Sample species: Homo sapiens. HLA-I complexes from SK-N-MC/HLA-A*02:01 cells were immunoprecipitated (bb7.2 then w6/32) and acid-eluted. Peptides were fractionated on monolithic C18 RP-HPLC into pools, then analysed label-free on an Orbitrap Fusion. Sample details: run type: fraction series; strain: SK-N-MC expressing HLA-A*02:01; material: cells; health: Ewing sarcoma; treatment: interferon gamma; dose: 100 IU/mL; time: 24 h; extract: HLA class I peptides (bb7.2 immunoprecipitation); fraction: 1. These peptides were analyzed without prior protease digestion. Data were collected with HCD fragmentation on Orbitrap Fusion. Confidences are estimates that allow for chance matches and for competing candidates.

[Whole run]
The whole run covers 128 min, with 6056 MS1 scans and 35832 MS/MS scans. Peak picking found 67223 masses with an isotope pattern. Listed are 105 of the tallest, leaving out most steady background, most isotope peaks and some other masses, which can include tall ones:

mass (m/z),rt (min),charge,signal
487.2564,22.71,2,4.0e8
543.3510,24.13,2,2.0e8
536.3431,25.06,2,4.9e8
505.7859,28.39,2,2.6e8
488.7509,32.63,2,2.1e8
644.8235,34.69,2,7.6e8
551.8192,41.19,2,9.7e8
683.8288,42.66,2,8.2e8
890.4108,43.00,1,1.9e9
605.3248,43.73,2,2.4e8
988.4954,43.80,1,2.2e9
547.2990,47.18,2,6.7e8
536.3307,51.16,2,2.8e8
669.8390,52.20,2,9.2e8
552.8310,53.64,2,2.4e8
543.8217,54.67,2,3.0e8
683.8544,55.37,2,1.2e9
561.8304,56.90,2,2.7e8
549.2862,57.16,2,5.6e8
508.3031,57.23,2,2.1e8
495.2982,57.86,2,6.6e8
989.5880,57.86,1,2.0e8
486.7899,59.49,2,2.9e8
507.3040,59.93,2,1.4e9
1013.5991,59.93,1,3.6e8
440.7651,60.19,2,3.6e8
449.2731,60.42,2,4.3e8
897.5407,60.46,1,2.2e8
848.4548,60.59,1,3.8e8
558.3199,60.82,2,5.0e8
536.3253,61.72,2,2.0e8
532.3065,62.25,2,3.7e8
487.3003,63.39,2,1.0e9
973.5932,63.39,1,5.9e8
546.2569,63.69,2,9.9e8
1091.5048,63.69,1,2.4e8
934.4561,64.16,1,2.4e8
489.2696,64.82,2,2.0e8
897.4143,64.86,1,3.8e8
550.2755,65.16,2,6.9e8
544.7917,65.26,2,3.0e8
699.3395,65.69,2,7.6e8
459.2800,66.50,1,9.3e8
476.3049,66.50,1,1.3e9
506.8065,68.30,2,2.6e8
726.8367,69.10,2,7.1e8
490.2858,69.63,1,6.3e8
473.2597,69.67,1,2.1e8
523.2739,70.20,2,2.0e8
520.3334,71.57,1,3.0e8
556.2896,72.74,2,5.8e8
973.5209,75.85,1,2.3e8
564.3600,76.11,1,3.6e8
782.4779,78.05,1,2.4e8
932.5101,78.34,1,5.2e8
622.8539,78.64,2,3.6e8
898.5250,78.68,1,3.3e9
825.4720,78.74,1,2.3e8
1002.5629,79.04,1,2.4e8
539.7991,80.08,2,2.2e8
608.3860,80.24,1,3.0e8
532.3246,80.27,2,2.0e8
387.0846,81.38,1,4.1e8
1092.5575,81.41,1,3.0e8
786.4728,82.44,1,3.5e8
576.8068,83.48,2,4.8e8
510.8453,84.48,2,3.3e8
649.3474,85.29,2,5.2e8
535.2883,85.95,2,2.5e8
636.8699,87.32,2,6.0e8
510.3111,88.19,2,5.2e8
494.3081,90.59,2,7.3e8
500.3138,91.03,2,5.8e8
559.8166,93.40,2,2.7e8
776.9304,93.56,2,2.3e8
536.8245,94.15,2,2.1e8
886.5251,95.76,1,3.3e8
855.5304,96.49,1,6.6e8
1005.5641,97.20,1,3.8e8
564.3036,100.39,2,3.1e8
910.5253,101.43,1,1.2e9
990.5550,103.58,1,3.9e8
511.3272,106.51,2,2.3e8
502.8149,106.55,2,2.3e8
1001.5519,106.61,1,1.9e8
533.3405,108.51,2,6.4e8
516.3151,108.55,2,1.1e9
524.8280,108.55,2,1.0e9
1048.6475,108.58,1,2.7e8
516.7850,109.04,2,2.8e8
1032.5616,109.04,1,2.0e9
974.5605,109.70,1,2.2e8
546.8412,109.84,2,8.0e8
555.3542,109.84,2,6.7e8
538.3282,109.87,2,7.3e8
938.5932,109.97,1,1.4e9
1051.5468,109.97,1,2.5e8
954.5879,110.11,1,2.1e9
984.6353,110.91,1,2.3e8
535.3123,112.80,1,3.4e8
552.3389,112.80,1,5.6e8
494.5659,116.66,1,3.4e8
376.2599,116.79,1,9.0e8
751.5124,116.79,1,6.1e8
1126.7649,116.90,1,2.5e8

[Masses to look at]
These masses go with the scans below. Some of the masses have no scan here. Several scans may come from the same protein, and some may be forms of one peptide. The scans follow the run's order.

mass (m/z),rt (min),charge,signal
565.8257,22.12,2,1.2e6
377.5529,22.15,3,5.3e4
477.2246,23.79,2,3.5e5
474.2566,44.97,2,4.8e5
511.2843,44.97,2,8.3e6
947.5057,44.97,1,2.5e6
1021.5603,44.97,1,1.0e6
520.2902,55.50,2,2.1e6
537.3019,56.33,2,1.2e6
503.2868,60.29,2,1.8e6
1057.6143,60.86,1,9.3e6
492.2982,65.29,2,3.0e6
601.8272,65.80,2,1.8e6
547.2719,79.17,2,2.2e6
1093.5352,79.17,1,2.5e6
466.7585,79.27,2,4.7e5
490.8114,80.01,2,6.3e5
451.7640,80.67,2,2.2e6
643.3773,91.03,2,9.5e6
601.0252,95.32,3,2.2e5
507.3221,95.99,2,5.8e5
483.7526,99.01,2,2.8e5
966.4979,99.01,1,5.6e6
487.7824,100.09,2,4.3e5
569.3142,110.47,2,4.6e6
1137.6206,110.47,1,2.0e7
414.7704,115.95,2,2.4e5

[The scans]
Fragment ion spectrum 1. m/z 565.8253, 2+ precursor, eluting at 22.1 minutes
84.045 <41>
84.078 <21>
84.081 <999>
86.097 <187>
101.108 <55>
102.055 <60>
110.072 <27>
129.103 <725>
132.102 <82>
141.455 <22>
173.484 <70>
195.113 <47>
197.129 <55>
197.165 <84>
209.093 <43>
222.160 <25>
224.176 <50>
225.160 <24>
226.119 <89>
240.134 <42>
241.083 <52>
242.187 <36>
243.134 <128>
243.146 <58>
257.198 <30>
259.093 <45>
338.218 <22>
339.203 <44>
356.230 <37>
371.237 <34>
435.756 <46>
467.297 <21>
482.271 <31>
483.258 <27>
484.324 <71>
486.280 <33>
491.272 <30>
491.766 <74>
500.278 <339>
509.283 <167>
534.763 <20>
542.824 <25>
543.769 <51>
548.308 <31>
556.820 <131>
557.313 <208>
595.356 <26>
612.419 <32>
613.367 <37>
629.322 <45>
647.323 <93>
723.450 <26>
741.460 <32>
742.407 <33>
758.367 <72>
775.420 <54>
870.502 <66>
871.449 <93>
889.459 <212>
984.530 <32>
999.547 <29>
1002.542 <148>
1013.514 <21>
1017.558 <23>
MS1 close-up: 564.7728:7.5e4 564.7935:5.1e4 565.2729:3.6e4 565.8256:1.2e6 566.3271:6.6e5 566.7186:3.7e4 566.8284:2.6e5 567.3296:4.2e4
Assigned peaks:
mz,ion
132.10,y(1) +L
647.32,y(5)
775.42,y(6) +K
889.46,y(7) +N
1002.54,y(8) +L
242.19,b(2) +KL
356.23,b(3) +N
484.32,b(4) +K
612.42,b(5) +K
741.46,b(6) +E
371.24,b(6)++
870.50,b(7) +E
435.76,b(7)++
999.55,b(8) +E
500.28,b(8)++
243.13,y(2)-H2O
629.32,y(5)-H2O
871.45,y(7)-H2O
984.53,y(8)-H2O
224.18,b(2)-H2O
225.16,b(2)-NH3
338.22,b(3)-H2O
339.20,b(3)-NH3
467.30,b(4)-NH3
723.45,b(6)-H2O
491.27,b(8)-H2O++
491.77,b(8)-NH3++
101.11,a(1)
556.82,p-H2O++
557.31,p-NH3++
241.08,int(EE-H2O)
243.15,int(NK)
257.20,int(KK)
259.09,int(EE)
84.05,immonium E-H2O
84.08,immonium K-NH3
86.10,immonium L/I
102.06,immonium E
Interpretation: KLNKKEEEL
Confidence: 0.99
Competing matches: none
From: Gap junction alpha-1 protein (GJA1, P17302)

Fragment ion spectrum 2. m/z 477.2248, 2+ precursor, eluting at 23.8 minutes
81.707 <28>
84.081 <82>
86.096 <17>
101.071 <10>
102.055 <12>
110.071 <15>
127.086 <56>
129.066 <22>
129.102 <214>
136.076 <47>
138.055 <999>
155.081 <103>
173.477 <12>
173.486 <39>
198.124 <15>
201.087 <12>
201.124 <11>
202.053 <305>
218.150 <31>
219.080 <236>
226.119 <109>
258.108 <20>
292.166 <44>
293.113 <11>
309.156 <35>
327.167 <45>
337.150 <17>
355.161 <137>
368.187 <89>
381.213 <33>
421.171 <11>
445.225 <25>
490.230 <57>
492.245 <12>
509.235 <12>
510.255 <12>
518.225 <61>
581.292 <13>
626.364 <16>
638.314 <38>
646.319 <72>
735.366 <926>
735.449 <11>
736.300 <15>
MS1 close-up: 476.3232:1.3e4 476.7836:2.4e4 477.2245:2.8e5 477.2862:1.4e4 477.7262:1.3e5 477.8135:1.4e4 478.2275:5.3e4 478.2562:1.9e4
Assigned peaks:
mz,ion
218.15,y(2) +KA
381.21,y(3) +Y
510.26,y(4) +E
581.29,y(5) +A
638.31,y(6) +G
735.37,y(7) +P
368.19,y(7)++
219.08,b(2) +AM(ox)
736.30,b(7)
201.12,y(2)-NH3
492.25,y(4)-H2O
155.08,b(2)-CH4SO
309.16,b(4)-CH4SO
509.24,b(6)-CH4SO
445.23,p-CH4SO++
226.12,int(PGA)
258.11,int(GAE)
355.16,int(PGAE)
421.17,int(GAEY)
518.23,int(PGAEY)
646.32,int(PGAEYK)
84.08,immonium K-NH3
102.06,immonium E
136.08,immonium Y
Interpretation: AM(ox)PGAEYKA
Confidence: 0.99
Competing matches: none
From: RRP12-like protein (RRP12, Q5JTH9)

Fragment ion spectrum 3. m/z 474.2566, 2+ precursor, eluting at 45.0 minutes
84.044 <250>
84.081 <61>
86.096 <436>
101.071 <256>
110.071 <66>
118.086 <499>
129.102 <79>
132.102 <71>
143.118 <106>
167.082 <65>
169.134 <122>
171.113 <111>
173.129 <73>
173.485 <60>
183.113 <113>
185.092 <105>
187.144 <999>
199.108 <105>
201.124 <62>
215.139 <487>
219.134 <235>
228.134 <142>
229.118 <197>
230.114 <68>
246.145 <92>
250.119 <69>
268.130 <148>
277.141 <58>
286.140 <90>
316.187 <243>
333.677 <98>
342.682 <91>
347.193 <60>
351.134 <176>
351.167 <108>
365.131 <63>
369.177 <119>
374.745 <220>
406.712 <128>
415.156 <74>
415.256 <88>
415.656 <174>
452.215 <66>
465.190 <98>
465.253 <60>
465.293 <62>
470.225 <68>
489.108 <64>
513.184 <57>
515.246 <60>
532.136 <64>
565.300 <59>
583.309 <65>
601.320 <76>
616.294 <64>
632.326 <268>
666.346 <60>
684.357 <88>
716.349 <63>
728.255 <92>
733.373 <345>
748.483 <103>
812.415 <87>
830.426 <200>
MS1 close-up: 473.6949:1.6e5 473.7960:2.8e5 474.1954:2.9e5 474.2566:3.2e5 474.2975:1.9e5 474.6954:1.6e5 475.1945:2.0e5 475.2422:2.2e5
Assigned peaks:
mz,ion
118.09,y(1) +V
246.15,y(2) +Q
347.19,y(3) +T
632.33,y(6) +PST
733.37,y(7) +T
215.14,b(2) +TI
316.19,b(3) +T
601.32,b(6) +PST
830.43,b(8) +TQ
228.13,y(2)-H2O
229.12,y(2)-NH3
716.35,y(7)-NH3
583.31,b(6)-H2O
684.36,b(7)-H2O
812.42,b(8)-H2O
187.14,a(2)
465.25,p-H2O++
167.08,int(PS-H2O)
171.11,int(TP-CO)
185.09,int(PS)
199.11,int(TP)
230.11,int(TQ)
268.13,int(TPS-H2O)
286.14,int(TPS)
515.25,int(PSTTQ)
84.04,immonium Q-NH3
86.10,immonium L/I
101.07,immonium Q
Interpretation: TITPSTTQV
Confidence: 0.99
Competing matches: none
From: F-actin-capping protein subunit alpha-2 (CAPZA2, P47755)

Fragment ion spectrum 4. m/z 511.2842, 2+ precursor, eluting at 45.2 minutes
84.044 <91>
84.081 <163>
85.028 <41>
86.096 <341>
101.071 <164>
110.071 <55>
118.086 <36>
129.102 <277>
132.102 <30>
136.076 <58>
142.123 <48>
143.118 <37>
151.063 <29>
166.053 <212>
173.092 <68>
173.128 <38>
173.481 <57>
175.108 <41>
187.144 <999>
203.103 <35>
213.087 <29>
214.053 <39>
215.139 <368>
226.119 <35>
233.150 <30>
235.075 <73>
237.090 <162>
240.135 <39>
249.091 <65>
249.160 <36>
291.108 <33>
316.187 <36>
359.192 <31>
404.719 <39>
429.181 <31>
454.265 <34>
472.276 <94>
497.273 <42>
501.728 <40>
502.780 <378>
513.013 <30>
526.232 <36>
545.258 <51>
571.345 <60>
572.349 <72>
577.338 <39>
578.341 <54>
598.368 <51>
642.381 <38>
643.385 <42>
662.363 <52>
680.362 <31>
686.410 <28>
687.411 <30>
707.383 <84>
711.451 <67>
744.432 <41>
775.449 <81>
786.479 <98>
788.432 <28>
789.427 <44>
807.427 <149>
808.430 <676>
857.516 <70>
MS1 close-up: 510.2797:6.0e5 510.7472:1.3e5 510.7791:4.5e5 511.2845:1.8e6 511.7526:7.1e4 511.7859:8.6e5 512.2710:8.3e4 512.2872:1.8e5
Assigned peaks:
mz,ion
166.05,y(1) +M(ox)
237.09,y(2) +A
577.34,y(5) +KLV
807.43,y(7) +TE
215.14,b(2) +TL
316.19,b(3) +T
686.41,b(6) +EKL
173.09,y(2)-CH4SO
642.38,y(6)-CH4SO
187.14,a(2)
359.19,int(TEK)
472.28,int(LTEK)
84.04,immonium E-H2O
84.08,immonium K-NH3
86.10,immonium L/I
Interpretation: TLTEKLVAM(ox)
Confidence: 0.99
Competing matches: none
From: Transmembrane protein 98 (TMEM98, Q9Y2Y6)

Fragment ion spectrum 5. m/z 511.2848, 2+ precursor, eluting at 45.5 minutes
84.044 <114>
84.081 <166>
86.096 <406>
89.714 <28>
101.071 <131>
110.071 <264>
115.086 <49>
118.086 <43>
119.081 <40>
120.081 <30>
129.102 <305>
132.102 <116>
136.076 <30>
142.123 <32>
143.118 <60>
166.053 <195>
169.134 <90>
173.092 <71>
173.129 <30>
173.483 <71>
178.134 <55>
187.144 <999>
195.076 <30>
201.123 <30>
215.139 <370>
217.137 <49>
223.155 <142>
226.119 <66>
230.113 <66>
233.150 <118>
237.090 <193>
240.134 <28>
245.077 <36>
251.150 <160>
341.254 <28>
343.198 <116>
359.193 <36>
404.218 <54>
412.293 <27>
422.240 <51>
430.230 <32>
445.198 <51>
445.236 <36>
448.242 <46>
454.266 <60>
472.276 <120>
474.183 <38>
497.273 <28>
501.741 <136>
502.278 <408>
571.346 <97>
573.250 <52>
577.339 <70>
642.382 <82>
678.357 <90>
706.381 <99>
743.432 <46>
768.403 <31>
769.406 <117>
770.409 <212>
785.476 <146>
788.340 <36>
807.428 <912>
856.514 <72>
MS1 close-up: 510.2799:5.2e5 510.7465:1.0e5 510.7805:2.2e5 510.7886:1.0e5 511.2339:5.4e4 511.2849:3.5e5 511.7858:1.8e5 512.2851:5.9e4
The same precursor as scan 4 and at about the same time. The peaks in common include that scan's b(2), y(1), y(2), y(5) and y(7).
Assigned peaks:
mz,ion
166.05,y(1) +M(ox)
237.09,y(2) +A
577.34,y(5) +KLV
706.38,y(6) +E
807.43,y(7) +T
404.22,y(7)++
215.14,b(2) +TL
785.48,b(7)
856.51,b(8) +A
173.09,y(2)-CH4SO
642.38,y(6)-CH4SO
743.43,y(7)-CH4SO
187.14,a(2)
502.28,p-H2O++
341.25,int(KLV)
359.19,int(TEK)
412.29,int(KLVA)
472.28,int(LTEK)
84.04,immonium E-H2O
84.08,immonium K-NH3
86.10,immonium L/I
Interpretation: TLTEKLVAM(ox)
Confidence: 0.99
Competing matches: none
From: Transmembrane protein 98 (TMEM98, Q9Y2Y6)

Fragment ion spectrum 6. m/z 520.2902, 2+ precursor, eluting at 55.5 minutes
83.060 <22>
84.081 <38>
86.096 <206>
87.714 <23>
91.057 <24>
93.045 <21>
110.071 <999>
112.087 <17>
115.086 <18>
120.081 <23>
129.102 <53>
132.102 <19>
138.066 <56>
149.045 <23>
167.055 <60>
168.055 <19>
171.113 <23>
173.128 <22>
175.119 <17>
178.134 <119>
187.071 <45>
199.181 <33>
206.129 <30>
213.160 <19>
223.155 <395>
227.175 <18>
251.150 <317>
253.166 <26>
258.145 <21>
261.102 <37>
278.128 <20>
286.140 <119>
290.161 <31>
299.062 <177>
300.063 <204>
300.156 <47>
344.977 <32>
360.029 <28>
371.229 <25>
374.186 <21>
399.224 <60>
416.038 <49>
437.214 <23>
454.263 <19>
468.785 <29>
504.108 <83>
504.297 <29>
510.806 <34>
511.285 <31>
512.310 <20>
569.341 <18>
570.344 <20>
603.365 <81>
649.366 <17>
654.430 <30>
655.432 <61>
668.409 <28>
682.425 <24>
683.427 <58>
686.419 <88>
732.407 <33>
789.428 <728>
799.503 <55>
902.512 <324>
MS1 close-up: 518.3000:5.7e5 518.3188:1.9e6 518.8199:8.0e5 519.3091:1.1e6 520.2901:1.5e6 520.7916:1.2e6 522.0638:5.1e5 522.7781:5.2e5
Assigned peaks:
mz,ion
278.13,y(2) +RC
504.30,y(4) +LI
603.37,y(5) +V
732.41,y(6) +E
789.43,y(7) +G
902.51,y(8) +L
251.15,b(2) +HL
437.21,b(4) +GE
649.37,b(6) +VL
261.10,y(2)-NH3
374.19,y(3)-NH3
290.16,b(3)-H2O
223.16,a(2)
511.29,p-H2O++
171.11,int(LG)
187.07,int(GE)
199.18,int(LI-CO)
213.16,int(VL)
227.18,int(LI)
286.14,int(GEV)
300.16,int(LGE)
399.22,int(LGEV)
86.10,immonium L/I
110.07,immonium H
112.09,immonium R-NH3
Interpretation: HLGEVLIRC
Confidence: 0.99
Competing matches: none
From: Small nuclear ribonucleoprotein F (SNRPF, P62306)

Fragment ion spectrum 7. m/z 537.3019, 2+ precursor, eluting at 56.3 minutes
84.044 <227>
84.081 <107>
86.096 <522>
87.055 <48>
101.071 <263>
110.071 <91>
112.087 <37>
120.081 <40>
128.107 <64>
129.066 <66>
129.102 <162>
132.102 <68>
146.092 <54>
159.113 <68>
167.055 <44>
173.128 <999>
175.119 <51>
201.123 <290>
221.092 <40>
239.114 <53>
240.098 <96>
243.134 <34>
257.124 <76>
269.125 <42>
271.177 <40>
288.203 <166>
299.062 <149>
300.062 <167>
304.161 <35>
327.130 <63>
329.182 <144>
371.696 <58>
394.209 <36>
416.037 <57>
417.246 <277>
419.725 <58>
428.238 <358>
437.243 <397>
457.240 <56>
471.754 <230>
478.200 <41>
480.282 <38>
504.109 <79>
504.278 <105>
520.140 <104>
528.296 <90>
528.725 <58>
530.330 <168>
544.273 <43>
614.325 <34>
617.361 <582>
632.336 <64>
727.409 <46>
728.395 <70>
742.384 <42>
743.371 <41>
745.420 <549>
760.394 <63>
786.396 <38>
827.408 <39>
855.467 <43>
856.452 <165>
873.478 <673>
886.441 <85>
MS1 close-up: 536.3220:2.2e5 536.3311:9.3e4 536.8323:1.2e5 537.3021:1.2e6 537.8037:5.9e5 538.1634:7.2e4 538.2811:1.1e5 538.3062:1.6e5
Assigned peaks:
mz,ion
132.10,y(1) +L
288.20,y(2) +R
417.25,y(3) +E
530.33,y(4) +I
617.36,y(5) +S
745.42,y(6) +Q
873.48,y(7) +Q
437.24,y(7)++
201.12,b(2) +SI
329.18,b(3) +Q
457.24,b(4) +Q
544.27,b(5) +S
786.40,b(7) +IE
471.75,b(8)++ +R
271.18,y(2)-NH3
727.41,y(6)-H2O
728.40,y(6)-NH3
855.47,y(7)-H2O
856.45,y(7)-NH3
428.24,y(7)-H2O++
173.13,a(2)
528.30,p-H2O++
243.13,int(IE)
257.12,int(QQ)
84.04,immonium E-H2O
86.10,immonium L/I
101.07,immonium Q
112.09,immonium R-NH3
Interpretation: SIQQSIERL
Confidence: 0.99
Competing matches: none
From: NHP2-like protein 1 (SNU13, P55769)

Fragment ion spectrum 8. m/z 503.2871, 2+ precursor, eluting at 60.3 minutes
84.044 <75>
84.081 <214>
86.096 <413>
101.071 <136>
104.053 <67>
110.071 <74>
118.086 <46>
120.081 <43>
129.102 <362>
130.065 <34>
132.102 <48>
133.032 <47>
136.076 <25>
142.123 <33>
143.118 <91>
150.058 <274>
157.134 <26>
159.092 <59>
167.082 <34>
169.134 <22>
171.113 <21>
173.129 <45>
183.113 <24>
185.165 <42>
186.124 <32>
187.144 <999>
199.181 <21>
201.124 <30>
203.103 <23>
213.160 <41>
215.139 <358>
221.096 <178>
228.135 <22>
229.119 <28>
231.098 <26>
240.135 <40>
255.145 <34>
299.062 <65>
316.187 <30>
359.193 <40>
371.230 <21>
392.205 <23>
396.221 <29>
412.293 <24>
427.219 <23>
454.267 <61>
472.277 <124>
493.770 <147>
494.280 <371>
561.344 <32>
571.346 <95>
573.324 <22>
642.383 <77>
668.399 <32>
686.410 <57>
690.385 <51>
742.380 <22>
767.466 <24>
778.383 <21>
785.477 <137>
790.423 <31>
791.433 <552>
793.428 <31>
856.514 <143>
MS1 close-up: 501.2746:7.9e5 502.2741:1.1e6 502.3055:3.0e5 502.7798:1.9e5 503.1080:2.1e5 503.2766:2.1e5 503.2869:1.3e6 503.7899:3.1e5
Relative to scan 4, this peptide measures about 15.99 Da lighter. The peaks in common include scan 4's b(2), b(3) and b(6). Moved by the same mass: scan 4's y(1) to 150.06, y(2) to 221.10, y(5) to 561.34, y(7) to 791.43.
Assigned peaks:
mz,ion
150.06,y(1) +M
221.10,y(2) +A
561.34,y(5) +KLV
690.39,y(6) +E
791.43,y(7) +T
396.22,y(7)++
215.14,b(2) +TL
316.19,b(3) +T
573.32,b(5) +EK
686.41,b(6) +L
785.48,b(7) +V
856.51,b(8) +A
427.22,b(4)-H2O
668.40,b(6)-H2O
767.47,b(7)-H2O
187.14,a(2)
494.28,p-H2O++
143.12,int(VA-CO)
171.11,int(VA)
185.17,int(LV-CO)
203.10,int(TE-CO)
213.16,int(LV)
231.10,int(TE)
359.19,int(TEK)
371.23,int(EKL)
412.29,int(KLVA)
472.28,int(LTEK)
84.04,immonium E-H2O
84.08,immonium K-NH3
86.10,immonium L/I
104.05,immonium M
Interpretation: TLTEKLVAM
Confidence: 0.99
Competing matches: none
From: Transmembrane protein 98 (TMEM98, Q9Y2Y6)

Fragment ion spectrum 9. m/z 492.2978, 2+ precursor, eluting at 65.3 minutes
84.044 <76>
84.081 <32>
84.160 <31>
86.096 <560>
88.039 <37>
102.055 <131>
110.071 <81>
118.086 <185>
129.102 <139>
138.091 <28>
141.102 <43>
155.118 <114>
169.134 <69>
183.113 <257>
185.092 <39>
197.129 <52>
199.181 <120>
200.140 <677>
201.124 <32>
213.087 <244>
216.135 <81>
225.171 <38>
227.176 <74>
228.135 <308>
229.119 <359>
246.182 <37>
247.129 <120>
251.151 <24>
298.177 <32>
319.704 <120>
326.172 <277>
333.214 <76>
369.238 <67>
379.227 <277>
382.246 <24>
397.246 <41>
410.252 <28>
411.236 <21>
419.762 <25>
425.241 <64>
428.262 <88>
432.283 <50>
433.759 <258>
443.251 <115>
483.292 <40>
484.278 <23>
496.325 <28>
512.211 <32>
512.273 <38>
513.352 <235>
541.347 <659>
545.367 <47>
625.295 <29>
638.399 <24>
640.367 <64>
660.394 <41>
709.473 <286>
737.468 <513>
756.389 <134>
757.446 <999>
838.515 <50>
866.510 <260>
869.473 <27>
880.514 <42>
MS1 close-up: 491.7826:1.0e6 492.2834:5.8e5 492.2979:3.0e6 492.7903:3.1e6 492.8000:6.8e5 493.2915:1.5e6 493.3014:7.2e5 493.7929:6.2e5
Assigned peaks:
mz,ion
118.09,y(1) +V
247.13,y(2) +E
443.25,y(4) +PV
428.26,b(4)
541.35,b(5) +L
638.40,b(6) +P
319.70,b(6)++
737.47,b(7) +V
369.24,b(7)++
866.51,b(8) +E
433.76,b(8)++
229.12,y(2)-H2O
425.24,y(4)-H2O
410.25,b(4)-H2O
411.24,b(4)-NH3
513.35,a(5)
709.47,a(7)
838.52,a(8)
483.29,p-H2O++
298.18,int(SLP)
326.17,int(PVE)
397.25,int(SLPV)
84.04,immonium E-H2O
86.10,immonium L/I
102.06,immonium E
Interpretation: RIASLPVEV
Confidence: 0.99
Competing matches: none
From: Regulation of nuclear pre-mRNA domain-containing protein 1A (RPRD1A, Q96P16)
Apparently also in the isolation window: NLPDIVSKV/2 at m/z 492.79, with b(2) 228.14, y(2) 246.18, y(3) 333.21, y(4) 432.28, y(5) 545.37, y(6) 660.39, y(7) 757.45

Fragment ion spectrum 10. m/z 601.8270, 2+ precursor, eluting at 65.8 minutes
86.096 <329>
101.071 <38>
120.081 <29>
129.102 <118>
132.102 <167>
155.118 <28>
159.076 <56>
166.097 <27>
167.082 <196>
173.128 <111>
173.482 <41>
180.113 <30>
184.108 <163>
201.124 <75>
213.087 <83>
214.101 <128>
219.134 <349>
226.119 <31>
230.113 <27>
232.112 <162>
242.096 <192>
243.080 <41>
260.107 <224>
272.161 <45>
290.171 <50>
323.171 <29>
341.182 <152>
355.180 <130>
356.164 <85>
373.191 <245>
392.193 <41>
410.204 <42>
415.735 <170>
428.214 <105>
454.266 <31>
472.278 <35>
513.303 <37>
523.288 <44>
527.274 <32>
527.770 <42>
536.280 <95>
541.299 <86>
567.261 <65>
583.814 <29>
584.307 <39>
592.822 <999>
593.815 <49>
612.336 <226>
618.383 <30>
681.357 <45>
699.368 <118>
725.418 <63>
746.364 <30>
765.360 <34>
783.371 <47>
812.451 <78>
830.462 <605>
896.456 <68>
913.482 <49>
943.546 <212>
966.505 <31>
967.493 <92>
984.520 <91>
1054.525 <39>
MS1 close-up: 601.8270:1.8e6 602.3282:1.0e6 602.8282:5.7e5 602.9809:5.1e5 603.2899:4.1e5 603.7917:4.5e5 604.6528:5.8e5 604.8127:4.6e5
Assigned peaks:
mz,ion
132.10,y(1) +L
219.13,y(2) +S
290.17,y(3) +A
618.38,y(6) +KSI
830.46,y(8) +PD
415.74,y(8)++
943.55,y(9) +L
472.28,y(9)++
260.11,b(2) +QM
373.19,b(3) +L
913.48,b(8)
984.52,b(9) +A
536.28,b(10)++ +S
201.12,y(2)-H2O
272.16,y(3)-H2O
812.45,y(8)-H2O
242.10,b(2)-H2O
243.08,b(2)-NH3
355.18,b(3)-H2O
356.16,b(3)-NH3
567.26,b(5)-H2O
783.37,b(7)-NH3
392.19,b(7)-NH3++
896.46,b(8)-NH3
966.51,b(9)-H2O
967.49,b(9)-NH3
1054.53,b(10)-NH3
527.27,b(10)-H2O++
527.77,b(10)-NH3++
101.07,a(1)
232.11,a(2)
592.82,p-H2O++
159.08,int(AS)
213.09,int(PD)
341.18,int(PDK)
428.21,int(PDKS)
454.27,int(LPDK)
541.30,int(PDKSI)
612.34,int(PDKSIA)
86.10,immonium L/I
Interpretation: QMLPDKSIASL
Confidence: 0.99
Competing matches: none
From: REST corepressor 1 (RCOR1, Q9UKL0)

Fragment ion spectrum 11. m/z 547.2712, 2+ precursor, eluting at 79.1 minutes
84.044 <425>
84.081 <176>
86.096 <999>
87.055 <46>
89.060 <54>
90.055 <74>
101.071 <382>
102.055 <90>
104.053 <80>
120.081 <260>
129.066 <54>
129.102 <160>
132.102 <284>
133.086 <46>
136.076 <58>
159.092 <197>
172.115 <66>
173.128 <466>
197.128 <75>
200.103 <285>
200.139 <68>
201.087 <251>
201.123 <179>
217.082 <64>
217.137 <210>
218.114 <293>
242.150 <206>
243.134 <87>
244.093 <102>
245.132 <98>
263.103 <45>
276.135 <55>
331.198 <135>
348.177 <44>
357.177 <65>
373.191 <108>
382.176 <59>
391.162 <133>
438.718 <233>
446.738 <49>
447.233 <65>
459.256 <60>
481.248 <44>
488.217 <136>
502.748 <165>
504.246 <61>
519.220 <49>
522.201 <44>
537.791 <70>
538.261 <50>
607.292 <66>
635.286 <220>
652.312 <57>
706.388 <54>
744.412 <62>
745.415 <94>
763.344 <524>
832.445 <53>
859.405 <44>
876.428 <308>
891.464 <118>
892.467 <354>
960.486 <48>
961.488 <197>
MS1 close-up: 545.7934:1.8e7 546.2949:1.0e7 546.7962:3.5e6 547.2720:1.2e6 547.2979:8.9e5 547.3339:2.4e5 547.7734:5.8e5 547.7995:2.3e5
Assigned peaks:
mz,ion
90.06,y(1) +A
218.11,y(2) +Q
331.20,y(3) +I
459.26,y(4) +Q
245.13,b(2) +ML
373.19,b(3) +Q
488.22,b(4) +D
635.29,b(5) +F
763.34,b(6) +Q
876.43,b(7) +I
200.10,y(2)-H2O
201.09,y(2)-NH3
859.41,b(7)-NH3
217.14,a(2)
607.29,a(5)
538.26,p-H2O++
357.18,int(LQD)
391.16,int(QDF)
504.25,int(LQDF)
519.22,int(QDFQ)
84.04,immonium Q-NH3
86.10,immonium L/I
101.07,immonium Q
104.05,immonium M
120.08,immonium F
Interpretation: MLQDFQIQA
Confidence: 0.99
Competing matches: none
From: V-type proton ATPase subunit S1 (ATP6AP1, Q15904)

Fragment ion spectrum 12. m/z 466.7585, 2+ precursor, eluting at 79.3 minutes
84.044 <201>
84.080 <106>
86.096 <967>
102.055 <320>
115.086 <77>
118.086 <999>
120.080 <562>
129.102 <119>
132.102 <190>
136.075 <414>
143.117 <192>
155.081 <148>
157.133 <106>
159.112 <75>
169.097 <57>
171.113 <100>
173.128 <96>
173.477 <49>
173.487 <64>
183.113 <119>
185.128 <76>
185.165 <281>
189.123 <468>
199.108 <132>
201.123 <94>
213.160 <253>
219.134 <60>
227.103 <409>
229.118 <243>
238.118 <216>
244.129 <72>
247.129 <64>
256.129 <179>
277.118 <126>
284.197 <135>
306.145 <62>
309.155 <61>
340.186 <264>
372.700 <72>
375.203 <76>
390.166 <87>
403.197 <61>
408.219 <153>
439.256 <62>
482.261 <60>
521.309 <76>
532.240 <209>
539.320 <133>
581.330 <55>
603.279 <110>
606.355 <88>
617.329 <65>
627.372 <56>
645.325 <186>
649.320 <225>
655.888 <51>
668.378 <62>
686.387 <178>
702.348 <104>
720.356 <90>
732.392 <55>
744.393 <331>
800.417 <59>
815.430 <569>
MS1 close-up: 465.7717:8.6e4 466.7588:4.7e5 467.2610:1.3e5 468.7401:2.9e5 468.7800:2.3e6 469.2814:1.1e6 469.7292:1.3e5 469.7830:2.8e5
Assigned peaks:
mz,ion
118.09,y(1) +V
189.12,y(2) +A
627.37,y(6)
306.15,b(3) +AAY
403.20,b(4) +P
532.24,b(5) +E
645.33,b(6) +I
744.39,b(7) +V
815.43,b(8) +A
171.11,y(2)-H2O
115.09,a(2)
375.20,a(4)
617.33,a(6)
340.19,int(PEI)
390.17,int(YPE)
439.26,int(PEIV)
84.04,immonium E-H2O
86.10,immonium L/I
102.06,immonium E
136.08,immonium Y
Interpretation: AAYPEIVAV
Confidence: 0.98
Competing matches: none
From: Flap endonuclease GEN homolog 1 (GEN1, Q17RS7)
Apparently also in the isolation window: IVAPGTFEV/2 at m/z 466.76, with b(2) 213.16, y(2) 247.13, b(3) 284.20, b(6) 539.32, y(6) 649.32, b(7) 686.39, y(7) 720.36

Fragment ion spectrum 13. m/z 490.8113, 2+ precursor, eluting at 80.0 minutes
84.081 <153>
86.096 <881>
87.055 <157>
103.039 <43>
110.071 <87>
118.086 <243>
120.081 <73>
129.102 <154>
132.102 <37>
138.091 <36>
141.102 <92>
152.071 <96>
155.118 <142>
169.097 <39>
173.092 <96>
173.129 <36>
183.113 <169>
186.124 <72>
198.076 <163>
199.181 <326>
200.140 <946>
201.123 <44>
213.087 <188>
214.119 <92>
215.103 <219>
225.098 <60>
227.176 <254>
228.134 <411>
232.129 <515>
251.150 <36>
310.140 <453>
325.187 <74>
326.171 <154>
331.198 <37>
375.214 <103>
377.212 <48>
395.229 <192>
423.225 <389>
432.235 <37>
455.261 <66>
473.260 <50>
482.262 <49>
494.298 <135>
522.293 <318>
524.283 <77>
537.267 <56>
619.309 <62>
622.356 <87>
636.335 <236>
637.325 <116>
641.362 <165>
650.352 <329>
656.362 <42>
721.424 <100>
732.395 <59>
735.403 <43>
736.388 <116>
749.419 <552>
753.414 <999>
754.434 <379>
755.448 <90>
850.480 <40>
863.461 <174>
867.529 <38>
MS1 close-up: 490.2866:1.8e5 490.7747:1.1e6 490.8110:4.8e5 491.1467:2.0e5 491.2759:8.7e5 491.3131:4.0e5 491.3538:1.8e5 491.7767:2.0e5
Assigned peaks:
mz,ion
118.09,y(1) +V
455.26,y(4) +SHL
228.13,y(4)++
641.36,y(6) +SV
867.53,y(8) +LL
227.18,b(2) +LL
199.18,a(2)
86.10,immonium L/I
110.07,immonium H
Interpretation: LLLSVSHLV
Confidence: 0.95
Competing matches: none
From: Transmembrane protein 98 (TMEM98, Q9Y2Y6)
Apparently also in the isolation window: NLPPDLVNV/2 at m/z 490.77, with y(2) 232.13, b(3) 325.19, y(3) 331.20, b(5) 537.27, b(6) 650.35, y(6) 656.36, b(7) 749.42, y(7) 753.41, b(8) 863.46

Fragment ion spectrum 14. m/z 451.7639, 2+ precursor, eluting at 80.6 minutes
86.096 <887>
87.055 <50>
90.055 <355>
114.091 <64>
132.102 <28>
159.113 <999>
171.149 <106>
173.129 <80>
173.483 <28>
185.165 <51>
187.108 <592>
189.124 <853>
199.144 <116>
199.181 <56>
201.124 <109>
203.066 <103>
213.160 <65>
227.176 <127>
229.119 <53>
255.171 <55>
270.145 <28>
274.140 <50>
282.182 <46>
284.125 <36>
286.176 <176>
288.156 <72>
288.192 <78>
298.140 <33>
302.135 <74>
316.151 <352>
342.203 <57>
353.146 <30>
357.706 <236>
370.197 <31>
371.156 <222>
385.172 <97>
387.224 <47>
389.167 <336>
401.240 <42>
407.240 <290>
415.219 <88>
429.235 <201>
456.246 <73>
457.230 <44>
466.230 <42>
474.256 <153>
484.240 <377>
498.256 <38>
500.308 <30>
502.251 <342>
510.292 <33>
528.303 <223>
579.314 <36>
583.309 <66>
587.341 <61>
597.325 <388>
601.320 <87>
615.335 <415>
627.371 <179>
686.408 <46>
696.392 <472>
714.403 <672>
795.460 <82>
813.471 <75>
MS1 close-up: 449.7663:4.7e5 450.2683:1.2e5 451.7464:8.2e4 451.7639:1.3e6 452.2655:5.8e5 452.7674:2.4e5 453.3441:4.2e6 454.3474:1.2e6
Assigned peaks:
mz,ion
90.06,y(1) +A
189.12,y(2) +V
288.19,y(3) +V
187.11,b(2) +SV
274.14,b(3) +S
389.17,b(4) +D
502.25,b(5) +I
615.34,b(6) +I
714.40,b(7) +V
813.47,b(8) +V
371.16,b(4)-H2O
484.24,b(5)-H2O
597.33,b(6)-H2O
696.39,b(7)-H2O
795.46,b(8)-H2O
159.11,a(2)
474.26,a(5)
686.41,a(7)
171.15,int(VV-CO)
185.17,int(IV-CO)
199.14,int(VV)
199.18,int(II-CO)
203.07,int(SD)
213.16,int(IV)
227.18,int(II)
229.12,int(DI)
284.13,int(VSD-H2O)
302.14,int(VSD)
342.20,int(DII)
415.22,int(VSDI)
429.24,int(SDII)
86.10,immonium L/I
Interpretation: SVSDIIVVA
Confidence: 0.50
Competing matches: SVEVLSVVA (confidence 0.45)
From: Transmembrane protein 98 (TMEM98, Q9Y2Y6), if the peptide is right
Apparently also in the isolation window: SLDSTIPGI/2 at m/z 451.75, with y(1) 132.10, b(2) 201.12, y(3) 286.18, b(3) 316.15, y(5) 500.31, y(6) 587.34

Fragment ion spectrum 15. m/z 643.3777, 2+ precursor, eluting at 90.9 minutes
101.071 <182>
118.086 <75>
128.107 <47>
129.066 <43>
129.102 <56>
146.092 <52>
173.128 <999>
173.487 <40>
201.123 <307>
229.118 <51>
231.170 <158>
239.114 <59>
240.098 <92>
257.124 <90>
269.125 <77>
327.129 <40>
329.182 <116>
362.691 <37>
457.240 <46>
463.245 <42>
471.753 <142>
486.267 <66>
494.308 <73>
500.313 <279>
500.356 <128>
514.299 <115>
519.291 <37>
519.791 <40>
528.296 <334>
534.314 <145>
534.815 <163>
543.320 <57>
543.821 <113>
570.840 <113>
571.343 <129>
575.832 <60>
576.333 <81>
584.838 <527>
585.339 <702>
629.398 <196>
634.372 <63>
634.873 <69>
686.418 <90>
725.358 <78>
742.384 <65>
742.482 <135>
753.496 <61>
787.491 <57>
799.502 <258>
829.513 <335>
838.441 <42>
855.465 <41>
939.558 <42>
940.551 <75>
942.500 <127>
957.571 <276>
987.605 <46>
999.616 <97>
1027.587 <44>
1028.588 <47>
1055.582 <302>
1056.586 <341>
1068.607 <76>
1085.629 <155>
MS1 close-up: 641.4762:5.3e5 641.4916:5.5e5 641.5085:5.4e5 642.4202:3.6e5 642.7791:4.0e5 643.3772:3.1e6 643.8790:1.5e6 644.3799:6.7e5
Compared with scan 7, this peptide measures about 212.15 Da heavier. Shared peaks include scan 7's b(2), b(3), b(4) and b(8)++. Moved by the same mass: scan 7's y(2) to 500.36 (y(4) here), y(3) to 629.40 (y(5) here), y(4) to 742.48 (y(6) here), y(5) to 829.51 (y(7) here), y(6) to 957.57 (y(8) here).
Assigned peaks:
mz,ion
118.09,y(1) +V
231.17,y(2) +L
500.36,y(4) +RL
629.40,y(5) +E
742.48,y(6) +I
829.51,y(7) +S
957.57,y(8) +Q
1085.63,y(9) +Q
543.32,y(9)++
201.12,b(2) +SI
329.18,b(3) +Q
457.24,b(4) +Q
942.50,b(8)
471.75,b(8)++
1055.58,b(9) +L
528.30,b(9)++
584.84,b(10)++ +L
939.56,y(8)-H2O
940.55,y(8)-NH3
1068.61,y(9)-NH3
534.31,y(9)-H2O++
463.25,b(8)-NH3++
519.29,b(9)-H2O++
575.83,b(10)-H2O++
173.13,a(2)
1027.59,a(9)
634.37,p-H2O++
257.12,int(QQ)
486.27,int(SIER)
101.07,immonium Q
519.79,b(9)-H2O++ M+1
534.82,y(9)-H2O++ M+1
576.33,b(10)-H2O++ M+1
585.34,b(10)++ M+1
634.87,p-H2O++ M+1
1028.59,a(9) M+1
1056.59,b(9) M+1
Interpretation: SIQQSIERLLV
Confidence: 0.99
Competing matches: none
From: NHP2-like protein 1 (SNU13, P55769)

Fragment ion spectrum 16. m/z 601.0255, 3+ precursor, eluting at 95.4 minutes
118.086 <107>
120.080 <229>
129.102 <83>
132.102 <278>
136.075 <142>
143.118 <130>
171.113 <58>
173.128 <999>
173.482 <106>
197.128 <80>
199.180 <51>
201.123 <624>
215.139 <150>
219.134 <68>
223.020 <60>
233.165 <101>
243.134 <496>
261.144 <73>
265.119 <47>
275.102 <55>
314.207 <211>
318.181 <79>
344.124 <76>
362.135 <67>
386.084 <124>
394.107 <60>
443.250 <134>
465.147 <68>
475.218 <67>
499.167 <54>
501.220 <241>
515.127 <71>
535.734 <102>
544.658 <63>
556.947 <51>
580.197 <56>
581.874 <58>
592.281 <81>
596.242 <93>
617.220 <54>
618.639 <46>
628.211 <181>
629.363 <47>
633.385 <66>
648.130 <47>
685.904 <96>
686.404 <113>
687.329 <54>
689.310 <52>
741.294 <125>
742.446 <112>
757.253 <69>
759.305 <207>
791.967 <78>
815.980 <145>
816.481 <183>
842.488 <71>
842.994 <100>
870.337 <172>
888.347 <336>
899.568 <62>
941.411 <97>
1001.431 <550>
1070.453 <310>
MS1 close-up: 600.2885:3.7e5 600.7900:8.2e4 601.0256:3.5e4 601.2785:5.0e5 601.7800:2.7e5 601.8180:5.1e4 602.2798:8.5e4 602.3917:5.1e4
Assigned peaks: none
Interpretation: not identified

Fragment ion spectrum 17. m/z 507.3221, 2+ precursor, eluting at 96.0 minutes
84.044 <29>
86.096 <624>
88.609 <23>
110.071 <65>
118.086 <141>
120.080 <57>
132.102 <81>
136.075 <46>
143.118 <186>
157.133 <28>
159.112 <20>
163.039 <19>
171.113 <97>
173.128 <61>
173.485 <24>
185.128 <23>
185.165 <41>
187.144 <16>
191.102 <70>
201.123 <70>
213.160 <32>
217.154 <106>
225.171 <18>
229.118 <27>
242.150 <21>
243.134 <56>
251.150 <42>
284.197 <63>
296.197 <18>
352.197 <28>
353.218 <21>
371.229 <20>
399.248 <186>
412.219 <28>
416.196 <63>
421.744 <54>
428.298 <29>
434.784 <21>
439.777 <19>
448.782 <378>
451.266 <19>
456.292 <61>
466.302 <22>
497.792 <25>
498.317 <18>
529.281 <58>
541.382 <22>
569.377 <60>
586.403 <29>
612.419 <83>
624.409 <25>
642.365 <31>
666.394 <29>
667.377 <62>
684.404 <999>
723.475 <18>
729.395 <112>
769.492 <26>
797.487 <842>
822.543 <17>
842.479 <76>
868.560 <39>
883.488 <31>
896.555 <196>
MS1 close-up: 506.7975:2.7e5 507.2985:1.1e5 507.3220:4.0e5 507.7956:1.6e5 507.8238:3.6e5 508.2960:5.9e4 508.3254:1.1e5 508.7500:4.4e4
Assigned peaks:
mz,ion
118.09,y(1) +V
217.15,y(2) +V
456.29,b(4)
569.38,b(5) +L
684.40,b(6) +D
797.49,b(7) +L
399.25,b(7)++
896.56,b(8) +V
448.78,b(8)++
666.39,b(6)-H2O
667.38,b(6)-NH3
439.78,b(8)-H2O++
428.30,a(4)
541.38,a(5)
769.49,a(7)
868.56,a(8)
498.32,p-H2O++
173.13,int(LS-CO)
185.17,int(VL-CO)
201.12,int(LS)
213.16,int(VL)
229.12,int(LD)
86.10,immonium L/I
Interpretation: RLSVLDLVV
Confidence: 0.90
Competing matches: none
From: RRP12-like protein (RRP12, Q5JTH9)

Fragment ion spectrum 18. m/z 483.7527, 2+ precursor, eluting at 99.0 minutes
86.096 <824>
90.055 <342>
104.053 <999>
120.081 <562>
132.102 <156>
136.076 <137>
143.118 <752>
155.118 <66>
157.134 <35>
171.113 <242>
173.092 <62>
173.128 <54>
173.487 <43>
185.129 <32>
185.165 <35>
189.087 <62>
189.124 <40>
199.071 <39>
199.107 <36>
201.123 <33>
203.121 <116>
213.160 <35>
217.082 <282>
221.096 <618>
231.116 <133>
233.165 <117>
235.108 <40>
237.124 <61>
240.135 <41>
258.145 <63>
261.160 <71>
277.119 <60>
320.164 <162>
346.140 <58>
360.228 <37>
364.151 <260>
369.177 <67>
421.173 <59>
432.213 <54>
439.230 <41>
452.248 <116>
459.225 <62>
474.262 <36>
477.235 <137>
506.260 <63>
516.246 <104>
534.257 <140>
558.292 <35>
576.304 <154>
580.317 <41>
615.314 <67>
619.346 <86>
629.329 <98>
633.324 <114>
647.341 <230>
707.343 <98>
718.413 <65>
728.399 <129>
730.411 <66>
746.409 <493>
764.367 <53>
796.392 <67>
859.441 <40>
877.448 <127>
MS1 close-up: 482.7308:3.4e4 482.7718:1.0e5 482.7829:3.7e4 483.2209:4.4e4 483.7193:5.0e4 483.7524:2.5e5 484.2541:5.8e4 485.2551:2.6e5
Assigned peaks:
mz,ion
90.06,y(1) +A
221.10,y(2) +M
320.16,y(3) +V
580.32,y(5) +FI
796.39,y(7) +SE
171.11,b(2) +GI
258.15,b(3) +S
534.26,b(5) +EF
647.34,b(6) +I
746.41,b(7) +V
877.45,b(8) +M
240.14,b(3)-H2O
369.18,b(4)-H2O
516.25,b(5)-H2O
629.33,b(6)-H2O
728.40,b(7)-H2O
859.44,b(8)-H2O
143.12,a(2)
506.26,a(5)
619.35,a(6)
718.41,a(7)
173.13,int(IS-CO)
185.17,int(IV-CO)
189.09,int(SE-CO)
199.07,int(SE-H2O)
201.12,int(IS)
203.12,int(VM-CO)
213.16,int(IV)
217.08,int(SE)
231.12,int(VM)
233.17,int(FI-CO)
261.16,int(FI)
277.12,int(EF)
346.14,int(SEF-H2O)
360.23,int(FIV)
364.15,int(SEF)
477.24,int(ISEF)
86.10,immonium L/I
104.05,immonium M
120.08,immonium F
Interpretation: GISEFIVMA
Confidence: 0.99
Competing matches: none
From: NHP2-like protein 1 (SNU13, P55769)

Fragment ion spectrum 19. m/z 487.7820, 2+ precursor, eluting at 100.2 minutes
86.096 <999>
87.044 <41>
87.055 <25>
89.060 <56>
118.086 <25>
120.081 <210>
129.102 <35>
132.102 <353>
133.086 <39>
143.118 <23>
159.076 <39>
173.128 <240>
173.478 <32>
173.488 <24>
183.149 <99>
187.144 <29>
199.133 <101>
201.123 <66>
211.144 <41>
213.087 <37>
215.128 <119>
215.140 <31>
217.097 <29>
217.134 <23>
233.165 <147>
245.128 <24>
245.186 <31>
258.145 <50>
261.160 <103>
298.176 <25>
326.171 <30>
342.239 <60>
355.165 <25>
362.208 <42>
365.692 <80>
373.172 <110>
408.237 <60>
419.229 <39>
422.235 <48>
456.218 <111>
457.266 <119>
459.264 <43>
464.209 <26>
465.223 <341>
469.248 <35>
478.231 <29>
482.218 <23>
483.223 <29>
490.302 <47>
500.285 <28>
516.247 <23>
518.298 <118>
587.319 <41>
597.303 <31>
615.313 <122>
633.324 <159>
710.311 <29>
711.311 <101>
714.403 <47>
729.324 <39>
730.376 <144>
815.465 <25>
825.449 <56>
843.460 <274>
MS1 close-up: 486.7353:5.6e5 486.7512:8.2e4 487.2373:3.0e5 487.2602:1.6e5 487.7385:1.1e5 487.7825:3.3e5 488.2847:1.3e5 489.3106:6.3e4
Assigned peaks:
mz,ion
132.10,y(1) +L
245.19,y(2) +I
342.24,y(3) +P
457.27,y(4) +D
714.40,y(7) +TGV
261.16,b(2) +FL
362.21,b(3) +T
419.23,b(4) +G
518.30,b(5) +V
633.32,b(6) +D
730.38,b(7) +P
843.46,b(8) +I
500.29,b(5)-H2O
615.31,b(6)-H2O
825.45,b(8)-H2O
233.17,a(2)
490.30,a(5)
815.47,a(8)
159.08,int(TG)
183.15,int(PI-CO)
187.14,int(LT-CO)
211.14,int(PI)
213.09,int(DP)
215.14,int(LT)
258.15,int(TGV)
326.17,int(DPI)
373.17,int(TGVD)
86.10,immonium L/I
120.08,immonium F
Interpretation: FLTGVDPIL
Confidence: 0.95
Competing matches: none
From: Integrator complex subunit 5 (INTS5, Q6P9B9)

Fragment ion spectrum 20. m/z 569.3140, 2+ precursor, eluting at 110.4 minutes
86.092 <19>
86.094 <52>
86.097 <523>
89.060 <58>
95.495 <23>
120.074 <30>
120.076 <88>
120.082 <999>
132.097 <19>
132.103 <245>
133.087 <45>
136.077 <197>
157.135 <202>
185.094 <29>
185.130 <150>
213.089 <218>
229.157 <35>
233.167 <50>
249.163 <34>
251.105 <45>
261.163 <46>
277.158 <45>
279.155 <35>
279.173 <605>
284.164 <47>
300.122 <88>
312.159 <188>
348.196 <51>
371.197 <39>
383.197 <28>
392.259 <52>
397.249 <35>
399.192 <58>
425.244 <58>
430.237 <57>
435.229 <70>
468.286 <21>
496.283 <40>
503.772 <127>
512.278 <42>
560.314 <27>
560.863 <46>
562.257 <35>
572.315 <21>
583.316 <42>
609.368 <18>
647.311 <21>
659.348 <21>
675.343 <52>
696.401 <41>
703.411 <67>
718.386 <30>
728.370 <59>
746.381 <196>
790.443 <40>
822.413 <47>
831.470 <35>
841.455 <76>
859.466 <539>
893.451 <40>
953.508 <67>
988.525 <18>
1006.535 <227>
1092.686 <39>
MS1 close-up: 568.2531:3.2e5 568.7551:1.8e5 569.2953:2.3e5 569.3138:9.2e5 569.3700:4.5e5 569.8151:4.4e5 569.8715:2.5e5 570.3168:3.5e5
Assigned peaks:
mz,ion
132.10,y(1) +L
279.17,y(2) +F
392.26,y(3) +I
703.41,y(6) +PDV
790.44,y(7) +S
953.51,y(8) +Y
185.13,b(2) +AL
348.20,b(3) +Y
435.23,b(4) +S
647.31,b(6) +PD
746.38,b(7) +V
859.47,b(8) +I
1006.54,b(9) +F
261.16,y(2)-H2O
728.37,b(7)-H2O
841.46,b(8)-H2O
988.53,b(9)-H2O
157.14,a(2)
718.39,a(7)
831.47,a(8)
560.31,p-H2O++
185.09,int(SP)
213.09,int(PD)
249.16,int(LY-CO)
251.11,int(YS)
277.16,int(LY)
300.12,int(SPD)
312.16,int(PDV)
399.19,int(SPDV)
425.24,int(PDVI)
572.32,int(PDVIF)
86.10,immonium L/I
120.08,immonium F
136.08,immonium Y
Interpretation: ALYSPDVIFL
Confidence: 0.99
Competing matches: none
From: Tyrosyl-DNA phosphodiesterase 2 (TDP2, O95551)

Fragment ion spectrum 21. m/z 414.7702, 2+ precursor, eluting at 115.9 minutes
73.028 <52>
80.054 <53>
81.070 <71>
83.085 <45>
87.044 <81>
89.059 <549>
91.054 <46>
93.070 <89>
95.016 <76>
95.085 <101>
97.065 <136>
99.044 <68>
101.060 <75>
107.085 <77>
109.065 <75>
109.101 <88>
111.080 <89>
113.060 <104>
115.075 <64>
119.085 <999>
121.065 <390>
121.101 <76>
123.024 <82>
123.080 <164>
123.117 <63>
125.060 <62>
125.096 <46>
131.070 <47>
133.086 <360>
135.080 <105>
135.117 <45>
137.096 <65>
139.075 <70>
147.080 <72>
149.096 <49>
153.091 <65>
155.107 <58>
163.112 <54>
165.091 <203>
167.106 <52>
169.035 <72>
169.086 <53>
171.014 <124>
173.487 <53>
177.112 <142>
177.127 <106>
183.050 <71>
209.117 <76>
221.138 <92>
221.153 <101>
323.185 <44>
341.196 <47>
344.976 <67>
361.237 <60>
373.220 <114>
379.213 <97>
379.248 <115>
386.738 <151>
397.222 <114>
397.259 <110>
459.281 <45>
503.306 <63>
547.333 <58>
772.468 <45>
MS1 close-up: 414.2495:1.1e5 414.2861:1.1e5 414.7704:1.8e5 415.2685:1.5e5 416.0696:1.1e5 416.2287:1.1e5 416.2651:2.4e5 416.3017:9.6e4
Assigned peaks: none
Interpretation: no reliable match

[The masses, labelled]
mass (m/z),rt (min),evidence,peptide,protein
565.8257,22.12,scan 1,KLNKKEEEL,GJA1
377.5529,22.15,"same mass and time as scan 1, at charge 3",KLNKKEEEL,GJA1
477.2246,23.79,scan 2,AM(ox)PGAEYKA,RRP12
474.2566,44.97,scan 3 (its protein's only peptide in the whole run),TITPSTTQV,CAPZA2 (rests on one peptide)
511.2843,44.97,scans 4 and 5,TLTEKLVAM(ox),TMEM98
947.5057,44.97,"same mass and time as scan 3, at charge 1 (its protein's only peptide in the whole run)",TITPSTTQV,CAPZA2 (rests on one peptide)
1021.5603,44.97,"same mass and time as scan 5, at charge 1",TLTEKLVAM(ox),TMEM98
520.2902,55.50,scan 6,HLGEVLIRC,SNRPF
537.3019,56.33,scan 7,SIQQSIERL,SNU13
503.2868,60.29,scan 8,TLTEKLVAM,TMEM98
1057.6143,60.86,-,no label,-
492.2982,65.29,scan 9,RIASLPVEV,RPRD1A
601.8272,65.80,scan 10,QMLPDKSIASL,RCOR1
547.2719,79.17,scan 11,MLQDFQIQA,ATP6AP1
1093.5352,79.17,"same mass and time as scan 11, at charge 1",MLQDFQIQA,ATP6AP1
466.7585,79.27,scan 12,AAYPEIVAV,GEN1
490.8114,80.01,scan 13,LLLSVSHLV,TMEM98
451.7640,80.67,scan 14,SVSDIIVVA (uncertain),"TMEM98, if the peptide is right"
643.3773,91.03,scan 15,SIQQSIERLLV,SNU13
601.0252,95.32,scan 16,no label,-
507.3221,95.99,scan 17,RLSVLDLVV,RRP12
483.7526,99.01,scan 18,GISEFIVMA,SNU13
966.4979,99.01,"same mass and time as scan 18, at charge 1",GISEFIVMA,SNU13
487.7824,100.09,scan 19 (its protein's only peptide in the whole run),FLTGVDPIL,INTS5 (rests on one peptide)
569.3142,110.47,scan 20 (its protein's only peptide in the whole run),ALYSPDVIFL,TDP2 (rests on one peptide)
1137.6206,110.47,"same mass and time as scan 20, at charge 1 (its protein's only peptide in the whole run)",ALYSPDVIFL,TDP2 (rests on one peptide)
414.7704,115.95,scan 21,no label,-

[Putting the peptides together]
- Scans 2 and 17: 2 peptides of RRP12-like protein (RRP12, Q5JTH9). These scans cover residues 750-758 and 1227-1235 of its 1297 residues.
- Scans 4, 5, 8 and 13: 2 peptides of Transmembrane protein 98 (TMEM98, Q9Y2Y6). These scans cover residues 103-111 and 162-170 of its 226 residues. Scan 14 may belong here too.
- Scans 7, 15 and 18: 3 peptides of NHP2-like protein 1 (SNU13, P55769). These scans cover residues 49-57 and 118-128 of its 128 residues.